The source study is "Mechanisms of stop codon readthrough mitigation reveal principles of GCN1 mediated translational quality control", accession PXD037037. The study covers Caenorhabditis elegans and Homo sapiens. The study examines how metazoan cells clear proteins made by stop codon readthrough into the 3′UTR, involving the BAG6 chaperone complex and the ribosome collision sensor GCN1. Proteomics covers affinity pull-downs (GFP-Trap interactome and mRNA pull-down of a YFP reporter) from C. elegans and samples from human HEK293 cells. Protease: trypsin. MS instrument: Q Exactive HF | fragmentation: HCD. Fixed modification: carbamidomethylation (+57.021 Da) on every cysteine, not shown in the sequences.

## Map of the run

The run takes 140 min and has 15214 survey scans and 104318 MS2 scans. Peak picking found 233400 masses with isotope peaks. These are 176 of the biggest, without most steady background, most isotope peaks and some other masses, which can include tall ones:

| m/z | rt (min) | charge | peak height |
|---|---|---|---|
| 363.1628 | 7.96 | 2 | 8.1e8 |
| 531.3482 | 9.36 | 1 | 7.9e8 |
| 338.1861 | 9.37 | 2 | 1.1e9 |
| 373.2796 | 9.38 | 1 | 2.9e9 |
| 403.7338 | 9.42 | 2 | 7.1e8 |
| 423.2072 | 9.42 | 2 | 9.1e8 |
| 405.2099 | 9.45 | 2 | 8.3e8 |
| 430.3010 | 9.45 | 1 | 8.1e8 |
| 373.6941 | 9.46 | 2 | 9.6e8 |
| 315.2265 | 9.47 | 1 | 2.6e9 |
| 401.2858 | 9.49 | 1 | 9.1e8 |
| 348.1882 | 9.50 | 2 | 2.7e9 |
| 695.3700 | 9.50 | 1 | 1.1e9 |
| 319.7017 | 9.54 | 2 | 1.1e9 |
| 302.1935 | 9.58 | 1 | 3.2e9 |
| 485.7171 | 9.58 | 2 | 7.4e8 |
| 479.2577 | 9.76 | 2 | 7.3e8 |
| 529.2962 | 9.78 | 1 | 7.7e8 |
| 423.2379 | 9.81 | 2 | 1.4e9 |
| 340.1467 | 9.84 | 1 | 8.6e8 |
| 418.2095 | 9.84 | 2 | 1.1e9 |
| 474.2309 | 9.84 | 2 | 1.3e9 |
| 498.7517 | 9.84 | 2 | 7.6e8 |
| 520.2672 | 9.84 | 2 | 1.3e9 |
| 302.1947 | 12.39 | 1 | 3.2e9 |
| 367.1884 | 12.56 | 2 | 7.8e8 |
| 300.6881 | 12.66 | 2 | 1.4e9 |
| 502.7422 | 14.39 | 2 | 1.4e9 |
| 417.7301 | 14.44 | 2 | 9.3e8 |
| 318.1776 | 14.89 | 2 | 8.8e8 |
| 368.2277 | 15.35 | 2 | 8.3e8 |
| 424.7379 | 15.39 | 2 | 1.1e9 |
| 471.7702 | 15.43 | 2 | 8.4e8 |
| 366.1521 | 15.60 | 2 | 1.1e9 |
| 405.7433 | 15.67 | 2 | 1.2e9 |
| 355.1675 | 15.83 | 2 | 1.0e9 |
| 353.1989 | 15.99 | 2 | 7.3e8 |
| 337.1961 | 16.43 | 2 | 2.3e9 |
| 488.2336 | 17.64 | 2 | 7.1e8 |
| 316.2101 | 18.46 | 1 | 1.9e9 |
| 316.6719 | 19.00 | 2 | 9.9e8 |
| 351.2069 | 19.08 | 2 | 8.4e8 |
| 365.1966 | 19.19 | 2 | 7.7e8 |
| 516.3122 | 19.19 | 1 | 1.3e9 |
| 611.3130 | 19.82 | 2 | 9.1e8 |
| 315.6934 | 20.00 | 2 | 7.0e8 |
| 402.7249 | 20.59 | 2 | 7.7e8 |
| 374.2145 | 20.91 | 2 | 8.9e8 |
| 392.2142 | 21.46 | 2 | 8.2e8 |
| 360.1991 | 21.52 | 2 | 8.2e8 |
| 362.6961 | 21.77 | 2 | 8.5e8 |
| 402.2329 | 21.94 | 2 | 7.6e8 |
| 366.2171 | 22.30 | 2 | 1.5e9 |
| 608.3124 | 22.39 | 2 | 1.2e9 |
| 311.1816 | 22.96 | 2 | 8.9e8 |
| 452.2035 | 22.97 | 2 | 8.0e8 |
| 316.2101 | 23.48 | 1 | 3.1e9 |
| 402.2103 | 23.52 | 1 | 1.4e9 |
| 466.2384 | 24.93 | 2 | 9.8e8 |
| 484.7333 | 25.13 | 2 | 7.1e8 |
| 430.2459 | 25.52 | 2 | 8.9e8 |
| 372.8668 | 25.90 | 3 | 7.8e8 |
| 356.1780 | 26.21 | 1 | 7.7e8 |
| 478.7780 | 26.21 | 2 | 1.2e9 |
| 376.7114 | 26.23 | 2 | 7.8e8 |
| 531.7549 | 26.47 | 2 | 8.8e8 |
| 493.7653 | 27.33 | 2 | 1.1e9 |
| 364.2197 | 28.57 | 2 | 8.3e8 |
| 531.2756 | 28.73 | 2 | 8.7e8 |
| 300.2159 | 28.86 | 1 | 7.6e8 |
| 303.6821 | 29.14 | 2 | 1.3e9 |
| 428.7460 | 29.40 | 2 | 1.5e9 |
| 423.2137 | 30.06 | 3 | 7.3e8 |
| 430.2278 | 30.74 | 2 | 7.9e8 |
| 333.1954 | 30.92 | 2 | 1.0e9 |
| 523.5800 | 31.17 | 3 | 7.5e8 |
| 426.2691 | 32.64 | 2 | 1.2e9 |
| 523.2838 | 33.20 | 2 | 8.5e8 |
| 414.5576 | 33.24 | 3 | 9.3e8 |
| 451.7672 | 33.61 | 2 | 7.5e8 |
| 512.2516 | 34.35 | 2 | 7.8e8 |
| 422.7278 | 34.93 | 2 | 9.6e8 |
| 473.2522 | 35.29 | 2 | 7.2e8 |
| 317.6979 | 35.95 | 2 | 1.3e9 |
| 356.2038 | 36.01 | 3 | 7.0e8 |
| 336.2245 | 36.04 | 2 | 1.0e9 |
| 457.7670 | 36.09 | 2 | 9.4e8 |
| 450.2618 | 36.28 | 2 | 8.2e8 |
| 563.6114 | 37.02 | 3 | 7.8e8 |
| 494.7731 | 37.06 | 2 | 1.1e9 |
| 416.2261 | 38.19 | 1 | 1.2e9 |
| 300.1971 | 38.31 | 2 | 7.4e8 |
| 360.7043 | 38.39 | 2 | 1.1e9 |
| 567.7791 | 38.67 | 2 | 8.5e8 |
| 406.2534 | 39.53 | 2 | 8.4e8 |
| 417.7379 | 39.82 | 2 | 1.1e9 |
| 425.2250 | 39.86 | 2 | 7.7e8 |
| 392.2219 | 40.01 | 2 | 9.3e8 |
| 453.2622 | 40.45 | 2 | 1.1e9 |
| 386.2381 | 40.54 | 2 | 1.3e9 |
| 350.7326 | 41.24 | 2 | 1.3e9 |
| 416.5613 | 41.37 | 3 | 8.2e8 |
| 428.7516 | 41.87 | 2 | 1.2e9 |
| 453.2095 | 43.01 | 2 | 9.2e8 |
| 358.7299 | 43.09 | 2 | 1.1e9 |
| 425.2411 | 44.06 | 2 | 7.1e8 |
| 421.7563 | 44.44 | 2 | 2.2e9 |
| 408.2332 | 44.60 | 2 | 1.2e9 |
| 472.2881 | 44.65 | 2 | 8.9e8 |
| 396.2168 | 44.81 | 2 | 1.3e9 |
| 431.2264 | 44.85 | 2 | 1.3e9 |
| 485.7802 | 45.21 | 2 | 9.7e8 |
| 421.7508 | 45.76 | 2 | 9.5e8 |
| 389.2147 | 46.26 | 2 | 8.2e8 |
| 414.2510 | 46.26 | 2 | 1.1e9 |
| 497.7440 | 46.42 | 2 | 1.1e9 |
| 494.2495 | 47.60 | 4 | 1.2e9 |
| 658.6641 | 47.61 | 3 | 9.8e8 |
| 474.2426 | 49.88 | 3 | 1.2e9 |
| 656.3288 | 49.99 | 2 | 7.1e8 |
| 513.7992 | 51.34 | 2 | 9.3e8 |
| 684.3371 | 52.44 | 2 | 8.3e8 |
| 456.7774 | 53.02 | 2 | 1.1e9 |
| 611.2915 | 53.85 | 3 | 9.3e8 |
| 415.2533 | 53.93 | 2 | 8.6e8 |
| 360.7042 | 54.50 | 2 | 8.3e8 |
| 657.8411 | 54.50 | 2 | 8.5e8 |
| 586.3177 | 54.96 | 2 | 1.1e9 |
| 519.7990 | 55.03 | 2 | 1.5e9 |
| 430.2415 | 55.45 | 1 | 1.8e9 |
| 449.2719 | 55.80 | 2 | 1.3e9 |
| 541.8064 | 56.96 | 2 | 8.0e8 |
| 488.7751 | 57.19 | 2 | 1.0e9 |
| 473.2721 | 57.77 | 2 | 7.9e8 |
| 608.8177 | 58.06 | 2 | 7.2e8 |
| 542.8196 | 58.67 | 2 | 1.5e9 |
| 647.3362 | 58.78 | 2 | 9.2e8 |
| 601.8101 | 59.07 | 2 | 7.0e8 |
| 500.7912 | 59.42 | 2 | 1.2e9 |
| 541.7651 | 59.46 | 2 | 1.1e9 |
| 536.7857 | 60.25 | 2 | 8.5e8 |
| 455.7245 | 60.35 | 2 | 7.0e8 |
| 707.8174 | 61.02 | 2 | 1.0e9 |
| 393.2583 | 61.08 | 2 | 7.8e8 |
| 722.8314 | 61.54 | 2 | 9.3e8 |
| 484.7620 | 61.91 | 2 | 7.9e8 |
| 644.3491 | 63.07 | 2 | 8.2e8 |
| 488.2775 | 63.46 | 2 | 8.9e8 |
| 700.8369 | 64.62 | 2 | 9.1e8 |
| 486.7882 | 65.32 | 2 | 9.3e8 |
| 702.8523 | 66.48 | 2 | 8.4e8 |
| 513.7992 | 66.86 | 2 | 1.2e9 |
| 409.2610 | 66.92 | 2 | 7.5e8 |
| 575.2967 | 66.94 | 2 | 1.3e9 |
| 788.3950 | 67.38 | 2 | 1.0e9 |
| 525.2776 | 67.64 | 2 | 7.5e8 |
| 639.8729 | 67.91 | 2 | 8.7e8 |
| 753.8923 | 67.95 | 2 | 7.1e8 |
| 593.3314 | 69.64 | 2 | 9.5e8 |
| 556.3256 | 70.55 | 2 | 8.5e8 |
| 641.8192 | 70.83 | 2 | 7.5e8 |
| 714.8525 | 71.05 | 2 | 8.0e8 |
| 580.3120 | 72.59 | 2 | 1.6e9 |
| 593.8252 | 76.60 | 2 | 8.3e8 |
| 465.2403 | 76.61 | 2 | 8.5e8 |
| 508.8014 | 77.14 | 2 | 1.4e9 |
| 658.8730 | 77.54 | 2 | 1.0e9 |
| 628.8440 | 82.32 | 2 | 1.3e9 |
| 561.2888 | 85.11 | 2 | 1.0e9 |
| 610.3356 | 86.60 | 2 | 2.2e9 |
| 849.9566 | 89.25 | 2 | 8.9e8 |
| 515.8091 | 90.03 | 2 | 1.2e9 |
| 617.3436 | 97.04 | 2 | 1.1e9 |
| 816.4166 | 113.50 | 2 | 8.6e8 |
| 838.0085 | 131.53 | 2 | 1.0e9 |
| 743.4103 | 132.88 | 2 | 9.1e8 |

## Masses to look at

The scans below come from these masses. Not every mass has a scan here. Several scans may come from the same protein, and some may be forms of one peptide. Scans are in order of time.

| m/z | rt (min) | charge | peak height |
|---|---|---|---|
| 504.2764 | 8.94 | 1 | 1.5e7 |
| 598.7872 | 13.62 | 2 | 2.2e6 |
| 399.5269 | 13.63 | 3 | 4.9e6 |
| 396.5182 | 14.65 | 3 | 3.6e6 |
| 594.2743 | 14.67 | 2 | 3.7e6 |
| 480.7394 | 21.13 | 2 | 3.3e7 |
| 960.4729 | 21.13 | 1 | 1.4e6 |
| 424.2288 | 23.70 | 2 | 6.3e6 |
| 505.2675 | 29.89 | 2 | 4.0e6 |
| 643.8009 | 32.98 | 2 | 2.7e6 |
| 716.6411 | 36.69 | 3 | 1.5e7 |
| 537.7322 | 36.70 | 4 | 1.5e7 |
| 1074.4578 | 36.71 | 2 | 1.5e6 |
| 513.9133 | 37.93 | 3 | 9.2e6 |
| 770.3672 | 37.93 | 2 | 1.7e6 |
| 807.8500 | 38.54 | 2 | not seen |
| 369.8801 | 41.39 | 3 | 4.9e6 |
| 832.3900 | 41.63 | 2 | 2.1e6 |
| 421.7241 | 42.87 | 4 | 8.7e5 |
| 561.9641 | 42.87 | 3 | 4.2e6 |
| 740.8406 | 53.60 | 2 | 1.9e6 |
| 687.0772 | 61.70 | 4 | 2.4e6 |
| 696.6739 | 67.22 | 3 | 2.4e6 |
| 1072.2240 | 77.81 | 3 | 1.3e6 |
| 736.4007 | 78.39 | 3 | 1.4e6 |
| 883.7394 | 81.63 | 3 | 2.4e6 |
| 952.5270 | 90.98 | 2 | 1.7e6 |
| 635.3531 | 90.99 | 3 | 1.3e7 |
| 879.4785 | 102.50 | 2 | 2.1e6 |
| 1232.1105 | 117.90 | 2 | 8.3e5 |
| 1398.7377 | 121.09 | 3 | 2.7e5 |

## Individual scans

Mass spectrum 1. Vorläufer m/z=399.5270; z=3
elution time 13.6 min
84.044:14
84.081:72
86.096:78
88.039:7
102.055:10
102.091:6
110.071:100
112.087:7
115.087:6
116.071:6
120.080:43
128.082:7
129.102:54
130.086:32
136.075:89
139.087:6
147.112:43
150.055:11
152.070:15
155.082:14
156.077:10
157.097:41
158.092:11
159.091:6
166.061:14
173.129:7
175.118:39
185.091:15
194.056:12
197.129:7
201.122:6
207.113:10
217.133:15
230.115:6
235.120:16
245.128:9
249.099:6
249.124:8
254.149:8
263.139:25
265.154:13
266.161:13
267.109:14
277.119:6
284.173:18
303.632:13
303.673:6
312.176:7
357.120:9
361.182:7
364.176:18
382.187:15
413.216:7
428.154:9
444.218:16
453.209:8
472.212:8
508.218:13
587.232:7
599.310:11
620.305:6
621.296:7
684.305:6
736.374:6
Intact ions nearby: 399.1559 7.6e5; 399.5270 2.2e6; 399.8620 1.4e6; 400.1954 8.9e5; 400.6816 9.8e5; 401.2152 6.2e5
Call: SPFEHSVEHK
Reliability: 99%
Runners-up: none found
Marked peaks:
147.112,y1
284.173,y2
413.216,y3
207.113,y3²⁺
599.310,y5
736.374,y6
185.091,b2
129.102,y1-H2O
130.086,y1-NH3
266.161,y2-H2O
157.097,a2
453.209,internal EHSV
84.044,immonium E-H2O
84.081,immonium K-NH3
102.055,immonium E
110.071,immonium H
120.080,immonium F

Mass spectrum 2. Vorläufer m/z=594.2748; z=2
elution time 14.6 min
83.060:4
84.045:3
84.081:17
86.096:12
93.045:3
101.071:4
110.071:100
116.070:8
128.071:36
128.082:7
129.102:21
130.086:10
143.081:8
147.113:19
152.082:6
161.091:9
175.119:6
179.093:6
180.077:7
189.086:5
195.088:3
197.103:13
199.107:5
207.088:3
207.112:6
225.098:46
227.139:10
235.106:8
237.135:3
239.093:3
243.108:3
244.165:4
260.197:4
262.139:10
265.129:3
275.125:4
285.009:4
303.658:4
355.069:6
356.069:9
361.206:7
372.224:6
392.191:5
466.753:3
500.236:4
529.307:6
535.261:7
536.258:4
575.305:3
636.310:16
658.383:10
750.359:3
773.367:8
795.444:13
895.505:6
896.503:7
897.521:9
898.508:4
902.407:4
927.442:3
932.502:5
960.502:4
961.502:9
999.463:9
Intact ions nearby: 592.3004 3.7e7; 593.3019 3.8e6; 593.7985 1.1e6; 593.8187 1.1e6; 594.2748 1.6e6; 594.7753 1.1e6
Call: STPEHTWSSR
Reliability: 99%
Runners-up: none found
Marked peaks:
175.119,y1
535.261,y4
636.310,y5
773.367,y6
902.407,y7
999.463,y8
500.236,y8²⁺
189.086,b2
161.091,a2
84.045,immonium E-H2O
110.071,immonium H

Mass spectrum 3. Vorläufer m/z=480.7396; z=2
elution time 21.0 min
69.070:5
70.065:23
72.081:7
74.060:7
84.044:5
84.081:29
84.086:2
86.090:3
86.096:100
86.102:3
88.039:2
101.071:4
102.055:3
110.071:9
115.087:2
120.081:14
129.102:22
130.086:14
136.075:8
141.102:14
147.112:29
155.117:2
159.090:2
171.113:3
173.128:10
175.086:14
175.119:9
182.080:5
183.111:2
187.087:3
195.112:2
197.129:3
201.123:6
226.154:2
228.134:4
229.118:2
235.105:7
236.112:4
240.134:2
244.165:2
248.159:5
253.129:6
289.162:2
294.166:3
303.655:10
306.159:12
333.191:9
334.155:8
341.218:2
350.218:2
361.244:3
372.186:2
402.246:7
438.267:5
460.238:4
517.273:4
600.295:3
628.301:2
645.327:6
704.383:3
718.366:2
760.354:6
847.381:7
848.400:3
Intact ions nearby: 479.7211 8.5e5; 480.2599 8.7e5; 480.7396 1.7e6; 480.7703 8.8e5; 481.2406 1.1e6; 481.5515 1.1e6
Call: ISDQDLNR
Reliability: 99%
Runners-up: none found
Marked peaks:
175.119,y1
289.162,y2
402.246,y3
517.273,y4
645.327,y5
760.354,y6
847.381,y7
201.123,b2
628.301,y5-NH3
183.111,b2-H2O
173.128,a2
84.044,immonium Q-NH3
86.096,immonium L/I
88.039,immonium D
101.071,immonium Q

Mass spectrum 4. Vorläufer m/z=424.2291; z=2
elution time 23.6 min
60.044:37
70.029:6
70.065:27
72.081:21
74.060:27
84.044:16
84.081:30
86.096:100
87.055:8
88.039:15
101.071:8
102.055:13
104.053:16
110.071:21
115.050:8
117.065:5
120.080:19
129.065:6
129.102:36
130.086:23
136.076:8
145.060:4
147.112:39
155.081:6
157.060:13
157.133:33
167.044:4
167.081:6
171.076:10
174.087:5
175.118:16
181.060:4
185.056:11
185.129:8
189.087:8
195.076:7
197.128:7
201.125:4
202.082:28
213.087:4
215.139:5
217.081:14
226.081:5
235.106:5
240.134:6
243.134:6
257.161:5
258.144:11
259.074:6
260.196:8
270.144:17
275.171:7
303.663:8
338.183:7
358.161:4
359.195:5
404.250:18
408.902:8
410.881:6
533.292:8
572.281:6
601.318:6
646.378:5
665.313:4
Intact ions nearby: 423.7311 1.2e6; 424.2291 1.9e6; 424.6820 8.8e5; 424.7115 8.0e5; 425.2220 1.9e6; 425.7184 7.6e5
Call: SNLEGSLK
Reliability: 99%
Runners-up: none found
Marked peaks:
147.112,y1
260.196,y2
404.250,y4
533.292,y5
646.378,y6
202.082,b2
129.102,y1-H2O
130.086,y1-NH3
258.144,y5-H2O²⁺
185.056,b2-NH3
60.044,a1
174.087,a2
84.044,immonium E-H2O
84.081,immonium K-NH3
86.096,immonium L/I
87.055,immonium N
102.055,immonium E

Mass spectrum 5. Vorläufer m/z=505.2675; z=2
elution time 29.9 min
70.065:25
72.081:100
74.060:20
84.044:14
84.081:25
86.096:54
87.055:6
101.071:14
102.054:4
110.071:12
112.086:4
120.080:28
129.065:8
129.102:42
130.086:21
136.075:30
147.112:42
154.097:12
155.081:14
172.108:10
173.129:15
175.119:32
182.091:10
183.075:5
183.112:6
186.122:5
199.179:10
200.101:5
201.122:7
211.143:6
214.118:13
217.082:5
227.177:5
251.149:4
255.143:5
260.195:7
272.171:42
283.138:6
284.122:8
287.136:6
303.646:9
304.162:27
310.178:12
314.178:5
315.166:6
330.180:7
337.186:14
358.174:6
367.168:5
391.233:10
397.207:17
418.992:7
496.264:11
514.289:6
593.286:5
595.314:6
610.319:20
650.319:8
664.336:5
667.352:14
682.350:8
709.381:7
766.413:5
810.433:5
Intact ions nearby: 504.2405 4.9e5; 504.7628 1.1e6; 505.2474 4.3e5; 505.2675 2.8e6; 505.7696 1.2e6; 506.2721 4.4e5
Call: QATVNVSYK
Reliability: 99%
Runners-up: none found
Marked peaks:
147.112,y1
310.178,y2
397.207,y3
610.319,y5
709.381,y6
810.433,y7
200.101,b2
129.102,y1-H2O
130.086,y1-NH3
593.286,y5-NH3
182.091,b2-H2O
183.075,b2-NH3
283.138,b3-H2O
284.122,b3-NH3
595.314,b6-H2O
682.350,b7-H2O
101.071,a1
172.108,a2
496.264,parent-H2O²⁺
315.166,internal TVN
72.081,immonium V
74.060,immonium T
84.044,immonium Q-NH3
84.081,immonium K-NH3
87.055,immonium N
136.075,immonium Y

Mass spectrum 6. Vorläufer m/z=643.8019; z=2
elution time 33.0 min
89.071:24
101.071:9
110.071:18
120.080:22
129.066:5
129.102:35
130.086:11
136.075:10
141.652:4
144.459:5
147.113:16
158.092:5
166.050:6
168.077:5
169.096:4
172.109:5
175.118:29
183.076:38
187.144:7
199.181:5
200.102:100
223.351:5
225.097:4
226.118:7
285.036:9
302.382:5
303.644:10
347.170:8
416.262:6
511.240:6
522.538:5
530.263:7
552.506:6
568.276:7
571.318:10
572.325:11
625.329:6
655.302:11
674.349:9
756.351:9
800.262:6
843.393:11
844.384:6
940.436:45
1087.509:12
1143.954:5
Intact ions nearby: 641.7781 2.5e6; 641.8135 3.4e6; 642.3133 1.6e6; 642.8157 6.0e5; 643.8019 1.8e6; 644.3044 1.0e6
Call: AQFPSTSGGSGYK
Reliability: 99%
Runners-up: none found
Marked peaks:
147.113,y1
568.276,y6
655.302,y7
756.351,y8
843.393,y9
940.436,y10
1087.509,y11
200.102,b2
347.170,b3
129.102,y1-H2O
130.086,y1-NH3
183.076,b2-NH3
172.109,a2
101.071,immonium Q
120.080,immonium F
136.075,immonium Y

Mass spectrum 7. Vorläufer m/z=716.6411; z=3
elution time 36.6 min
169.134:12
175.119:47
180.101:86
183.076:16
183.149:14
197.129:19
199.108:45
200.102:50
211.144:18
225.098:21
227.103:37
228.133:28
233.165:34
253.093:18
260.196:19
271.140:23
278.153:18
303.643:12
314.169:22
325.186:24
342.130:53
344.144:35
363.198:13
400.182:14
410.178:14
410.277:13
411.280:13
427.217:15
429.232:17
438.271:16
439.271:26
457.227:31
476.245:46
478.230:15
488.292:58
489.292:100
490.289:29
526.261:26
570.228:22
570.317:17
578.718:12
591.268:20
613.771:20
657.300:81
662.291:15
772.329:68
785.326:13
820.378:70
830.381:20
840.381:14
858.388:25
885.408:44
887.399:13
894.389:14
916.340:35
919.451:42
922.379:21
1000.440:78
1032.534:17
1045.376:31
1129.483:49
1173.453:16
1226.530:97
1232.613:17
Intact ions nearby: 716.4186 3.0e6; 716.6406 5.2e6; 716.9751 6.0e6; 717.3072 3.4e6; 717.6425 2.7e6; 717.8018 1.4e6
Call: LM(ox)DHGQSHPEDIDMYSTR
Reliability: 99%
Runners-up: none found
Marked peaks:
175.119,y1
363.198,y3
526.261,y4
657.300,y5
772.329,y6
885.408,y7
1000.440,y8
1129.483,y9
1226.530,y10
613.771,y10²⁺
570.228,b5
785.326,b7
922.379,b8
197.129,b2-CH4SO
858.388,b8-CH4SO
894.389,a8
342.130,internal PED
344.144,internal DID
410.178,internal HGQS

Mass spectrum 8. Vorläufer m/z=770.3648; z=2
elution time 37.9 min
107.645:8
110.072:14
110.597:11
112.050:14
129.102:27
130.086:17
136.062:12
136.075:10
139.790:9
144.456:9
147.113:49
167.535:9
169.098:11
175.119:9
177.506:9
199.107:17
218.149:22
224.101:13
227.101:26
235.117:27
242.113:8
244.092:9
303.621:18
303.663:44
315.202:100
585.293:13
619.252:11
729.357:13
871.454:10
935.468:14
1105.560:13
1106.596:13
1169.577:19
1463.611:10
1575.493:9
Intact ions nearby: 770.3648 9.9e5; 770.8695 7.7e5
Call: GSPEPHTM(ox)ICVPAK
Reliability: 90%
Runners-up: none found
Marked peaks:
147.113,y1
218.149,y2
315.202,y3
935.468,y8
1169.577,y10
585.293,y10²⁺
242.113,b3
129.102,y1-H2O
130.086,y1-NH3
224.101,b3-H2O
169.098,internal PA
199.107,internal PE-CO
227.101,internal PE
235.117,internal PH
110.072,immonium H

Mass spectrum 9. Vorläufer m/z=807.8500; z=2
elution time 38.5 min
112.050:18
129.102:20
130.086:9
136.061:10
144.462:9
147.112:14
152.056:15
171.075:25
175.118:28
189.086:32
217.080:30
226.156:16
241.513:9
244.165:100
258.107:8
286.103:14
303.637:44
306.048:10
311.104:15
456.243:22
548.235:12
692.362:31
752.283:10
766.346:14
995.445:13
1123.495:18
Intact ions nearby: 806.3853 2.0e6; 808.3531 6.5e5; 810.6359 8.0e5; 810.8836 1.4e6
Call: SESTSGATQFM(diox)PDPK
Reliability: 90%
Runners-up: none found
Marked peaks:
147.112,y1
244.165,y2
456.243,y4
766.346,y6
995.445,y8
1123.495,y10
217.080,b2
129.102,y1-H2O
130.086,y1-NH3
226.156,y2-H2O
286.103,b3-H2O
189.086,a2
311.104,internal FM(diox)

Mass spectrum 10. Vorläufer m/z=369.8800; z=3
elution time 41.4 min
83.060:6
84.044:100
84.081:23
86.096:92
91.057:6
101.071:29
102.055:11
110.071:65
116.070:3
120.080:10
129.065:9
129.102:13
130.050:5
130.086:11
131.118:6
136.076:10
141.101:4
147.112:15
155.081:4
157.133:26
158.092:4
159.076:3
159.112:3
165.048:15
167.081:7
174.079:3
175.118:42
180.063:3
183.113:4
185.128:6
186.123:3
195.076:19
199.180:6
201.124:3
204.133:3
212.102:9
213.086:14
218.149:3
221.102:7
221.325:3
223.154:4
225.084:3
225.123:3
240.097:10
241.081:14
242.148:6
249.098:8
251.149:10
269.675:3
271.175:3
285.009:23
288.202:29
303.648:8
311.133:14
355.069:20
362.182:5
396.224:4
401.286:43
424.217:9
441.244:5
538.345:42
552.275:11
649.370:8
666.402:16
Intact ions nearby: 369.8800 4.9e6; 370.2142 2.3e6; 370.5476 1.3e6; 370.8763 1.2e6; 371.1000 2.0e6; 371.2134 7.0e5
Call: QEALQHLIR
Reliability: 99%
Runners-up: none found
Marked peaks:
175.118,y1
288.202,y2
401.286,y3
538.345,y4
269.675,y4²⁺
666.402,y5
158.092,y1-NH3
271.175,y2-NH3
649.370,y5-NH3
240.097,b2-H2O
241.081,b2-NH3
311.133,b3-H2O
424.217,b4-H2O
552.275,b5-H2O
101.071,a1
157.133,internal AL-CO
185.128,internal AL
223.154,internal HL-CO
242.148,internal LQ
251.149,internal HL
84.044,immonium E-H2O
86.096,immonium L/I
102.055,immonium E
110.071,immonium H

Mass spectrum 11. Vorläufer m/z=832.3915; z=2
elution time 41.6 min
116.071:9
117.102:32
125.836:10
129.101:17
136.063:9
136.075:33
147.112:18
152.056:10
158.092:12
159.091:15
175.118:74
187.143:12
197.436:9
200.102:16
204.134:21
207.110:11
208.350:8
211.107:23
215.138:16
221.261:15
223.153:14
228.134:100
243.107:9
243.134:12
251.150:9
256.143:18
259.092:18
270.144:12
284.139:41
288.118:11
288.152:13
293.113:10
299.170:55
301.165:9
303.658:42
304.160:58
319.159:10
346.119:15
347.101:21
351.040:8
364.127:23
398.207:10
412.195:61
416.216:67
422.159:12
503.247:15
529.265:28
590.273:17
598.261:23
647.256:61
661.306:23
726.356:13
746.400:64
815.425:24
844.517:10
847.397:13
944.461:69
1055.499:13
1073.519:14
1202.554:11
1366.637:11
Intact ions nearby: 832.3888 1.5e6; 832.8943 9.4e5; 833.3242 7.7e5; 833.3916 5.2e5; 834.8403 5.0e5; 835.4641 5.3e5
Call: VQAYEEPSVASSPN(deam)GK
Reliability: 98%
Runners-up: none found
Marked peaks:
147.112,y1
204.134,y2
319.159,y3
416.216,y4
503.247,y5
590.273,y6
661.306,y7
944.461,y10
1073.519,y11
1202.554,y12
228.134,b2
299.170,b3
129.101,y1-H2O
1055.499,y11-H2O
211.107,b2-NH3
136.075,immonium Y

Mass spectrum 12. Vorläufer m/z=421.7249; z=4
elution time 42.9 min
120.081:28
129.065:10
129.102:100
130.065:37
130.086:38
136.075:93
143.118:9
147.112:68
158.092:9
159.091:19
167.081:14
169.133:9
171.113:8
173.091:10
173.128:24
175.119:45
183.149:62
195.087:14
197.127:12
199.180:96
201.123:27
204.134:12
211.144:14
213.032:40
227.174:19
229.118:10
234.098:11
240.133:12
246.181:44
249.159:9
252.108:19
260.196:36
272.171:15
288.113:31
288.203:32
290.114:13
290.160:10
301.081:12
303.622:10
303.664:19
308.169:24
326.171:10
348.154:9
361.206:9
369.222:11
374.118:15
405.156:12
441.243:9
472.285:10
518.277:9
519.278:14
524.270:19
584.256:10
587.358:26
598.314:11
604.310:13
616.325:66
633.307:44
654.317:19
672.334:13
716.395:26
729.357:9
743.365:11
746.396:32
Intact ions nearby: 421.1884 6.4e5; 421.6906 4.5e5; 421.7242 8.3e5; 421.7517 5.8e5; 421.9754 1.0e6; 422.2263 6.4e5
Call: KQPSYIGGHEGLELR
Reliability: 90%
Runners-up: none found
Marked peaks:
175.119,y1
288.203,y2
587.358,y5
716.395,y6
441.243,b4
604.310,b5
158.092,y1-NH3
240.133,b2-NH3
120.081,b2-H2O²⁺
252.108,internal GGH
348.154,internal PSY
136.075,immonium Y

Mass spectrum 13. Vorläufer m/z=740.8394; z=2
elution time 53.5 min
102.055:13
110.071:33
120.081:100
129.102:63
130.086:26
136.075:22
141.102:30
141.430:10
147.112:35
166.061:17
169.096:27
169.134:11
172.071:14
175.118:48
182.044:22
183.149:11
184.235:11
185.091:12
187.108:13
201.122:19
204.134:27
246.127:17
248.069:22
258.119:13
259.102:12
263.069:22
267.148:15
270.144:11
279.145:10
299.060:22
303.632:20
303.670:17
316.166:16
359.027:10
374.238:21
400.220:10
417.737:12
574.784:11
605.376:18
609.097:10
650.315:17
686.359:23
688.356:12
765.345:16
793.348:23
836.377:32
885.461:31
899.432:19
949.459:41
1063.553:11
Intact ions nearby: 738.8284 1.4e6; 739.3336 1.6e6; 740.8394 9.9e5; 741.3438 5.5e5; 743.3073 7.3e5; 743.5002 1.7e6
Call: GNSCILADEM(ox)GLGK
Reliability: 99%
Runners-up: none found
Marked peaks:
147.112,y1
204.134,y2
374.238,y4
650.315,y6
765.345,y7
836.377,y8
949.459,y9
172.071,b2
259.102,b3
129.102,y1-H2O
130.086,y1-NH3
187.108,y2-NH3
885.461,y9-CH4SO
102.055,immonium E

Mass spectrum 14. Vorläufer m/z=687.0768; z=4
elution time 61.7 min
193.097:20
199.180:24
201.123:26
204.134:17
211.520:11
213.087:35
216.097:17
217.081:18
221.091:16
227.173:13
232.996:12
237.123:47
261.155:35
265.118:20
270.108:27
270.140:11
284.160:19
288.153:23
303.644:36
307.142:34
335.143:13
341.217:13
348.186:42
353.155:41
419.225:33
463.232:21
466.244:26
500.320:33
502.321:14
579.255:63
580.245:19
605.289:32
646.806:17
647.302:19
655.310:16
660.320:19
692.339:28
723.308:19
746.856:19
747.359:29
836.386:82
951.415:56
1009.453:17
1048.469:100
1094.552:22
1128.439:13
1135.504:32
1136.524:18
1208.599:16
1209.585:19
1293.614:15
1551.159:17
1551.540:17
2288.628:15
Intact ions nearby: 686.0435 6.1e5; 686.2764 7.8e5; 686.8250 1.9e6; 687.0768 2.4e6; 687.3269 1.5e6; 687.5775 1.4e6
Call: no peptide assigned

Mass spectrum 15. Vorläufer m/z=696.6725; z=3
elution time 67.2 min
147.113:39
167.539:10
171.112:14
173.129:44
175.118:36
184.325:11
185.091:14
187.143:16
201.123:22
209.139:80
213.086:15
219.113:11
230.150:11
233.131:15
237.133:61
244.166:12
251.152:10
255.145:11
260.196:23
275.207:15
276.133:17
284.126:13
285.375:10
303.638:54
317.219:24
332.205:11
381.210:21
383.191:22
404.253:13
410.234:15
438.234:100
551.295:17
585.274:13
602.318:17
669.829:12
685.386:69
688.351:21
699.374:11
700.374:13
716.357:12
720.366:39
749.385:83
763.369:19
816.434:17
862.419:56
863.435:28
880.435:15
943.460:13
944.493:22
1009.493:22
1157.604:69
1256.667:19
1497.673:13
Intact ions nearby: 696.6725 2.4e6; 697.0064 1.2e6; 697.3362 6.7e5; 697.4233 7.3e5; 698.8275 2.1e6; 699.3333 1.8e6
Call: YSTKPDAVFAGAMPTM(ox)ASVK
Reliability: 90%
Runners-up: none found
Marked peaks:
147.113,y1
404.253,y4
551.295,y5
749.385,y7
880.435,y8
763.369,b7
862.419,b8
1009.493,b9
685.386,y7-CH4SO
816.434,y8-CH4SO
944.493,y10-CH4SO

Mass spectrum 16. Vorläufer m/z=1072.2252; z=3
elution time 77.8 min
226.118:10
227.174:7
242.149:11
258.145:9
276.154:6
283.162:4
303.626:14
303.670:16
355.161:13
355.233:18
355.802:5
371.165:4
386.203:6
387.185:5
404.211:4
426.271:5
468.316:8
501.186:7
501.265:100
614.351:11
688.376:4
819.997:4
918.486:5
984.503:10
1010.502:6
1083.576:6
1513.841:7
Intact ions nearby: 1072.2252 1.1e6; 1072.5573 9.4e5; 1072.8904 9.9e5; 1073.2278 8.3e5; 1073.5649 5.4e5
Call: LLQIAGISPHGNALGASM(ox)QQQVNQQIPQEK
Reliability: 90%
Runners-up: none found
Marked peaks:
276.154,y2
404.211,y3
501.265,y4
614.351,y5
984.503,y8
1083.576,y9
227.174,b2
355.233,b3
468.316,b4
1513.841,b16
258.145,y2-H2O
386.203,y3-H2O
387.185,y3-NH3
226.118,internal PQ
242.149,internal LQ
355.161,internal PQE
371.165,internal NQQ
426.271,internal LQIA

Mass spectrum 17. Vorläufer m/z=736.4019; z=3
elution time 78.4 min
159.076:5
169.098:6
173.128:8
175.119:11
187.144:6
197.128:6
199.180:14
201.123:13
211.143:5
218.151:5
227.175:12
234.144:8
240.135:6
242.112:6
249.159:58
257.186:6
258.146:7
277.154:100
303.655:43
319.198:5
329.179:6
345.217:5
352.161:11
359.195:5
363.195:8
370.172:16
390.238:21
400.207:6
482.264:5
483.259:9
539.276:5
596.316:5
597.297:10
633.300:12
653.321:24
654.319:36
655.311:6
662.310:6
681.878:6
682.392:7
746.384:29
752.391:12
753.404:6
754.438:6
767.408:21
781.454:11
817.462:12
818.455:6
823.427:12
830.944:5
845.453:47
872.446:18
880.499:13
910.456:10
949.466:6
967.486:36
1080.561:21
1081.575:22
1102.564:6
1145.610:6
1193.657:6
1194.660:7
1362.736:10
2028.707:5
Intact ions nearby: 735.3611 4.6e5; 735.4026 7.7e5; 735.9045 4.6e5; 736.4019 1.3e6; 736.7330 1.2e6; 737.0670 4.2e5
Call: M(ox)RSELLVPGSQLILGPHESK
Reliability: 90%
Runners-up: none found
Marked peaks:
234.144,y2
597.297,y5
654.319,y6
767.408,y7
1362.736,y13
681.878,y13²⁺
633.300,b5
746.384,b6
845.453,b7
242.112,y4-NH3²⁺
596.316,y11-NH3²⁺
781.454,b7-CH4SO
817.462,a7
329.179,internal SQL
370.172,internal PGSQ
483.259,internal PGSQL

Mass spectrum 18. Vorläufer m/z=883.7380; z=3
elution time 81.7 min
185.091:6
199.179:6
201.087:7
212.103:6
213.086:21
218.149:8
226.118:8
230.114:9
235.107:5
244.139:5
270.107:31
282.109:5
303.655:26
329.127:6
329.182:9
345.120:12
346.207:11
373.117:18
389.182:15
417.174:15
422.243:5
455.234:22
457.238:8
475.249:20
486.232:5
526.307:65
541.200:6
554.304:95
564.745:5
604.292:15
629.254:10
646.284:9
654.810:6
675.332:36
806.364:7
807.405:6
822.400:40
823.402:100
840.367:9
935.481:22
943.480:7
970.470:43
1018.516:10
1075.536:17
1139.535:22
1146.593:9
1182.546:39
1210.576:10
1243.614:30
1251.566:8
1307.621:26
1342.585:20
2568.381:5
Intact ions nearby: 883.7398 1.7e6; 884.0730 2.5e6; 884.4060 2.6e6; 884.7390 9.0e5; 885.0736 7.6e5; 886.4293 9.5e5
Call: RSPNVPGDFPDCPAGM(ox)LFAEEQAK
Reliability: 99%
Runners-up: none found
Marked peaks:
218.149,y2
346.207,y3
475.249,y4
604.292,y5
675.332,y6
822.400,y7
935.481,y8
1139.535,y10
1210.576,y11
1307.621,y12
840.367,y15²⁺
244.139,b2
455.234,b4
554.304,b5
823.402,b8
970.470,b9
1182.546,b11
1342.585,b12
329.182,y3-NH3
457.238,y4-H2O
1018.516,y9-CH4SO
1075.536,y10-CH4SO
806.364,b8-NH3
526.307,a5
185.091,internal SP
201.087,internal AE
212.103,internal PN
213.086,internal PD
226.118,internal PAG
270.107,internal PGD
329.127,internal CPA
373.117,internal PDC
389.182,internal AGM(ox)L
417.174,internal PGDF
629.254,internal PGDFPD

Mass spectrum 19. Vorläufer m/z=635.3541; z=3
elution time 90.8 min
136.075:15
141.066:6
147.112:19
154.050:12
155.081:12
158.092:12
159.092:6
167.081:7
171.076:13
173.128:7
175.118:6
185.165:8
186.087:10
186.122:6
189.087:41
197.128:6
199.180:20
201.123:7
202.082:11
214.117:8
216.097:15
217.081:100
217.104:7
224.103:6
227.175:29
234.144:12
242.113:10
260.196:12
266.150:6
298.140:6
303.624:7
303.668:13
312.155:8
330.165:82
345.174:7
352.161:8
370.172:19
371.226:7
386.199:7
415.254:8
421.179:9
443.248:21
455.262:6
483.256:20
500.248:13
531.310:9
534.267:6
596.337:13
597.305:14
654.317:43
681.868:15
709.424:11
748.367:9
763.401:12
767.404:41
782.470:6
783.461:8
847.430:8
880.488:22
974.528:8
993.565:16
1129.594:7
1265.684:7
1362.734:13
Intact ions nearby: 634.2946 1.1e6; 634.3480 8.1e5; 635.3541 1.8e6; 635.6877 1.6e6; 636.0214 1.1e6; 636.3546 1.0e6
Compared with scan 17, this peptide measures about 303.14 Da lighter. The peaks in common include that scan's y2, y5, y6, y7, y13 and y13²⁺. Moved by the same mass: scan 17's b5 to 330.165 (b3 here), b6 to 443.248 (b4 here).
Call: SELLVPGSQLILGPHESK
Reliability: 99%
Runners-up: none found
Marked peaks:
147.112,y1
234.144,y2
500.248,y4
597.305,y5
654.317,y6
767.404,y7
880.488,y8
993.565,y9
1265.684,y12
1362.734,y13
681.868,y13²⁺
217.081,b2
330.165,b3
443.248,b4
345.174,y3-H2O
242.113,y4-NH3²⁺
312.155,b3-H2O
189.087,a2
415.254,a4
155.081,internal PG
197.128,internal VP
199.180,internal LL-CO
216.097,internal SQ
227.175,internal LL
370.172,internal PGSQ
421.179,internal GPHE
483.256,internal PGSQL
596.337,internal PGSQLI

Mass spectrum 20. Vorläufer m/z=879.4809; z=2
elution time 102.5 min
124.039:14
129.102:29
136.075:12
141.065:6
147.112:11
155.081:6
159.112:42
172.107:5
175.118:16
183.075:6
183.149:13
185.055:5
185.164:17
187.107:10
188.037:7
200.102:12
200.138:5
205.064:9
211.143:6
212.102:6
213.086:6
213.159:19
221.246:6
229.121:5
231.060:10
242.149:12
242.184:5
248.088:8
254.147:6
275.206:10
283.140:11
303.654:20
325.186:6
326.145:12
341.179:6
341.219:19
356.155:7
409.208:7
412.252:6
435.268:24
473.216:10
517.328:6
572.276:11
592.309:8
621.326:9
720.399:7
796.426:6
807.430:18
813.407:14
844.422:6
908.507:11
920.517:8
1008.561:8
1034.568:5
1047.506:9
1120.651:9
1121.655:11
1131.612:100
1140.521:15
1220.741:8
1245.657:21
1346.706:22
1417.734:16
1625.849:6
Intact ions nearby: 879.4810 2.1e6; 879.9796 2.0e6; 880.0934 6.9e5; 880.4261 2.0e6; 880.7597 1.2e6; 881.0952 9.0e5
Call: VLQATNPNLSVADFLR
Reliability: 99%
Runners-up: none found
Marked peaks:
175.118,y1
435.268,y3
621.326,y5
720.399,y6
807.430,y7
920.517,y8
1034.568,y9
1131.612,y10
1245.657,y11
1346.706,y12
1417.734,y13
213.159,b2
341.219,b3
412.252,b4
185.164,a2
325.186,internal PNL
326.145,internal NPN

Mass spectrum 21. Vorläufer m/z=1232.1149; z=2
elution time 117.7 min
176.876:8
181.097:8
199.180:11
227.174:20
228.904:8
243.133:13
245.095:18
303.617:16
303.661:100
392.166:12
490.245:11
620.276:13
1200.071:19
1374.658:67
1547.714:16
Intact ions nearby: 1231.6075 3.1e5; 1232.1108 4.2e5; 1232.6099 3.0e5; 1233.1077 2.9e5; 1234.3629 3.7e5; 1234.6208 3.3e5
Call: LLLEPM(ox)FEVPNSDIVCVEVDK picked at isotope +1
Reliability: 60%
Runners-up: none found
Marked peaks:
490.245,y4
1374.658,y12
227.174,b2
199.180,a2
392.166,internal PM(ox)F
620.276,internal PM(ox)FEV

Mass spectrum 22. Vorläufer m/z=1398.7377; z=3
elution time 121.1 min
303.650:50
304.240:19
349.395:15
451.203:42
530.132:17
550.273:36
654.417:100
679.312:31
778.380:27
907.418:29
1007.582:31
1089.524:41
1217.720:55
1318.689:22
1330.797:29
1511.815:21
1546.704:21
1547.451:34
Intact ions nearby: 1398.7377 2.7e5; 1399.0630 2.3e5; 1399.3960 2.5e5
Call: NAQHVEVESIPLPDM(ox)PHAPSNILIQDIPLPGAQPPSILK picked at isotope +2
Reliability: 40%
Runners-up: NAQHVEVESIPLPDM(ox)PHAPSN(deam)ILIQDIPLPGAQPPSILK picked at isotope +1 (10%)
Marked peaks (top candidate):
654.417,y6
1007.582,y10
1217.720,y12
1330.797,y13
451.203,b4
550.273,b5
679.312,b6
778.380,b7
907.418,b8
1089.524,b10-H2O

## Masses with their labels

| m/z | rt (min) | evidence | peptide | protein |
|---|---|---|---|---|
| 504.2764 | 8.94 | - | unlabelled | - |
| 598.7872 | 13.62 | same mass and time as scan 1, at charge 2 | SPFEHSVEHK | CHD1 |
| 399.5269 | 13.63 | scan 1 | SPFEHSVEHK | CHD1 |
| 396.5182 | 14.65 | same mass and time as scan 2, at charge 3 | STPEHTWSSR | CHD1 |
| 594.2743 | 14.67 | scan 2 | STPEHTWSSR | CHD1 |
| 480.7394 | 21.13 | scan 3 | ISDQDLNR | POP1 |
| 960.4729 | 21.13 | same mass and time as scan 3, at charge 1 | ISDQDLNR | POP1 |
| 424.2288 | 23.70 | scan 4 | SNLEGSLK | CHD1 |
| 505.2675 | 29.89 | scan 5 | QATVNVSYK | CHD1 |
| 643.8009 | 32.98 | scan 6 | AQFPSTSGGSGYK | ZCCHC12 |
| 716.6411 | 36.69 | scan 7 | LM(ox)DHGQSHPEDIDMYSTR | APOOL |
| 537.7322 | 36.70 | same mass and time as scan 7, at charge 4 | LM(ox)DHGQSHPEDIDMYSTR | APOOL |
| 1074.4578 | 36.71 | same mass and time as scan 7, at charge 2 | LM(ox)DHGQSHPEDIDMYSTR | APOOL |
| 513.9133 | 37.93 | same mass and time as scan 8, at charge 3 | GSPEPHTM(ox)ICVPAK | POP1 |
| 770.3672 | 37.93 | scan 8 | GSPEPHTM(ox)ICVPAK | POP1 |
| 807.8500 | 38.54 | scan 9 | SESTSGATQFM(diox)PDPK | APOOL |
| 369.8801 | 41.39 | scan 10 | QEALQHLIR | CHD1 |
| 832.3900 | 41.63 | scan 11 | VQAYEEPSVASSPN(deam)GK | POP1 |
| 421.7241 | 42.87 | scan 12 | KQPSYIGGHEGLELR | CHD1 |
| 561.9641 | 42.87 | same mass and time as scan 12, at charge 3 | KQPSYIGGHEGLELR | CHD1 |
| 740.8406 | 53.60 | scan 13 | GNSCILADEM(ox)GLGK | CHD1 |
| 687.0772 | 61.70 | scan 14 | unlabelled | - |
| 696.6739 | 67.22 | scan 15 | YSTKPDAVFAGAMPTM(ox)ASVK | DPY19L1 |
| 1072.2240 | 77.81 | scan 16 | LLQIAGISPHGNALGASM(ox)QQQVNQQIPQEK | CLPX |
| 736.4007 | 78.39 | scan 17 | M(ox)RSELLVPGSQLILGPHESK | POP1 |
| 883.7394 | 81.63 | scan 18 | RSPNVPGDFPDCPAGM(ox)LFAEEQAK | POP1 |
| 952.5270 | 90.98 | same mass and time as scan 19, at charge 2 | SELLVPGSQLILGPHESK | POP1 |
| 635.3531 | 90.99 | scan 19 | SELLVPGSQLILGPHESK | POP1 |
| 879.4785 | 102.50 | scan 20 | VLQATNPNLSVADFLR | ZCCHC12 |
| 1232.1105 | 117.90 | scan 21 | LLLEPM(ox)FEVPNSDIVCVEVDK picked at isotope +1 (uncertain) | CLPX, if the peptide is right |
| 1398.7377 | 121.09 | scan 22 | NAQHVEVESIPLPDM(ox)PHAPSNILIQDIPLPGAQPPSILK picked at isotope +2 (only a guess) | WBP11, if the peptide is right |

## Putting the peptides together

- Scans 1, 2, 4, 5, 10, 12 and 13: 7 peptides of Chromodomain-helicase-DNA-binding protein 1 (CHD1, O14646, Homo sapiens). These scans cover residues 235-243, 468-482, 499-512, 777-785, 1617-1624 and 1689-1708 of its 1710 residues.
- Scans 3, 8, 11, 17, 18 and 19: 6 peptides of Ribonucleases P/MRP protein subunit POP1 (POP1, Q99575, Homo sapiens). These scans cover residues 567-594, 655-678, 719-734 and 867-880 of its 1024 residues.
- Scans 6 and 20: 2 peptides of Zinc finger CCHC domain-containing protein 12 (ZCCHC12, Q6PEW1, Homo sapiens). These scans cover residues 100-115 and 316-328 of its 402 residues.
- Scans 7 and 9: 2 peptides of MICOS complex subunit MIC27 (APOOL, Q6UXV4, Homo sapiens). These scans cover residues 235-267 of its 268 residues.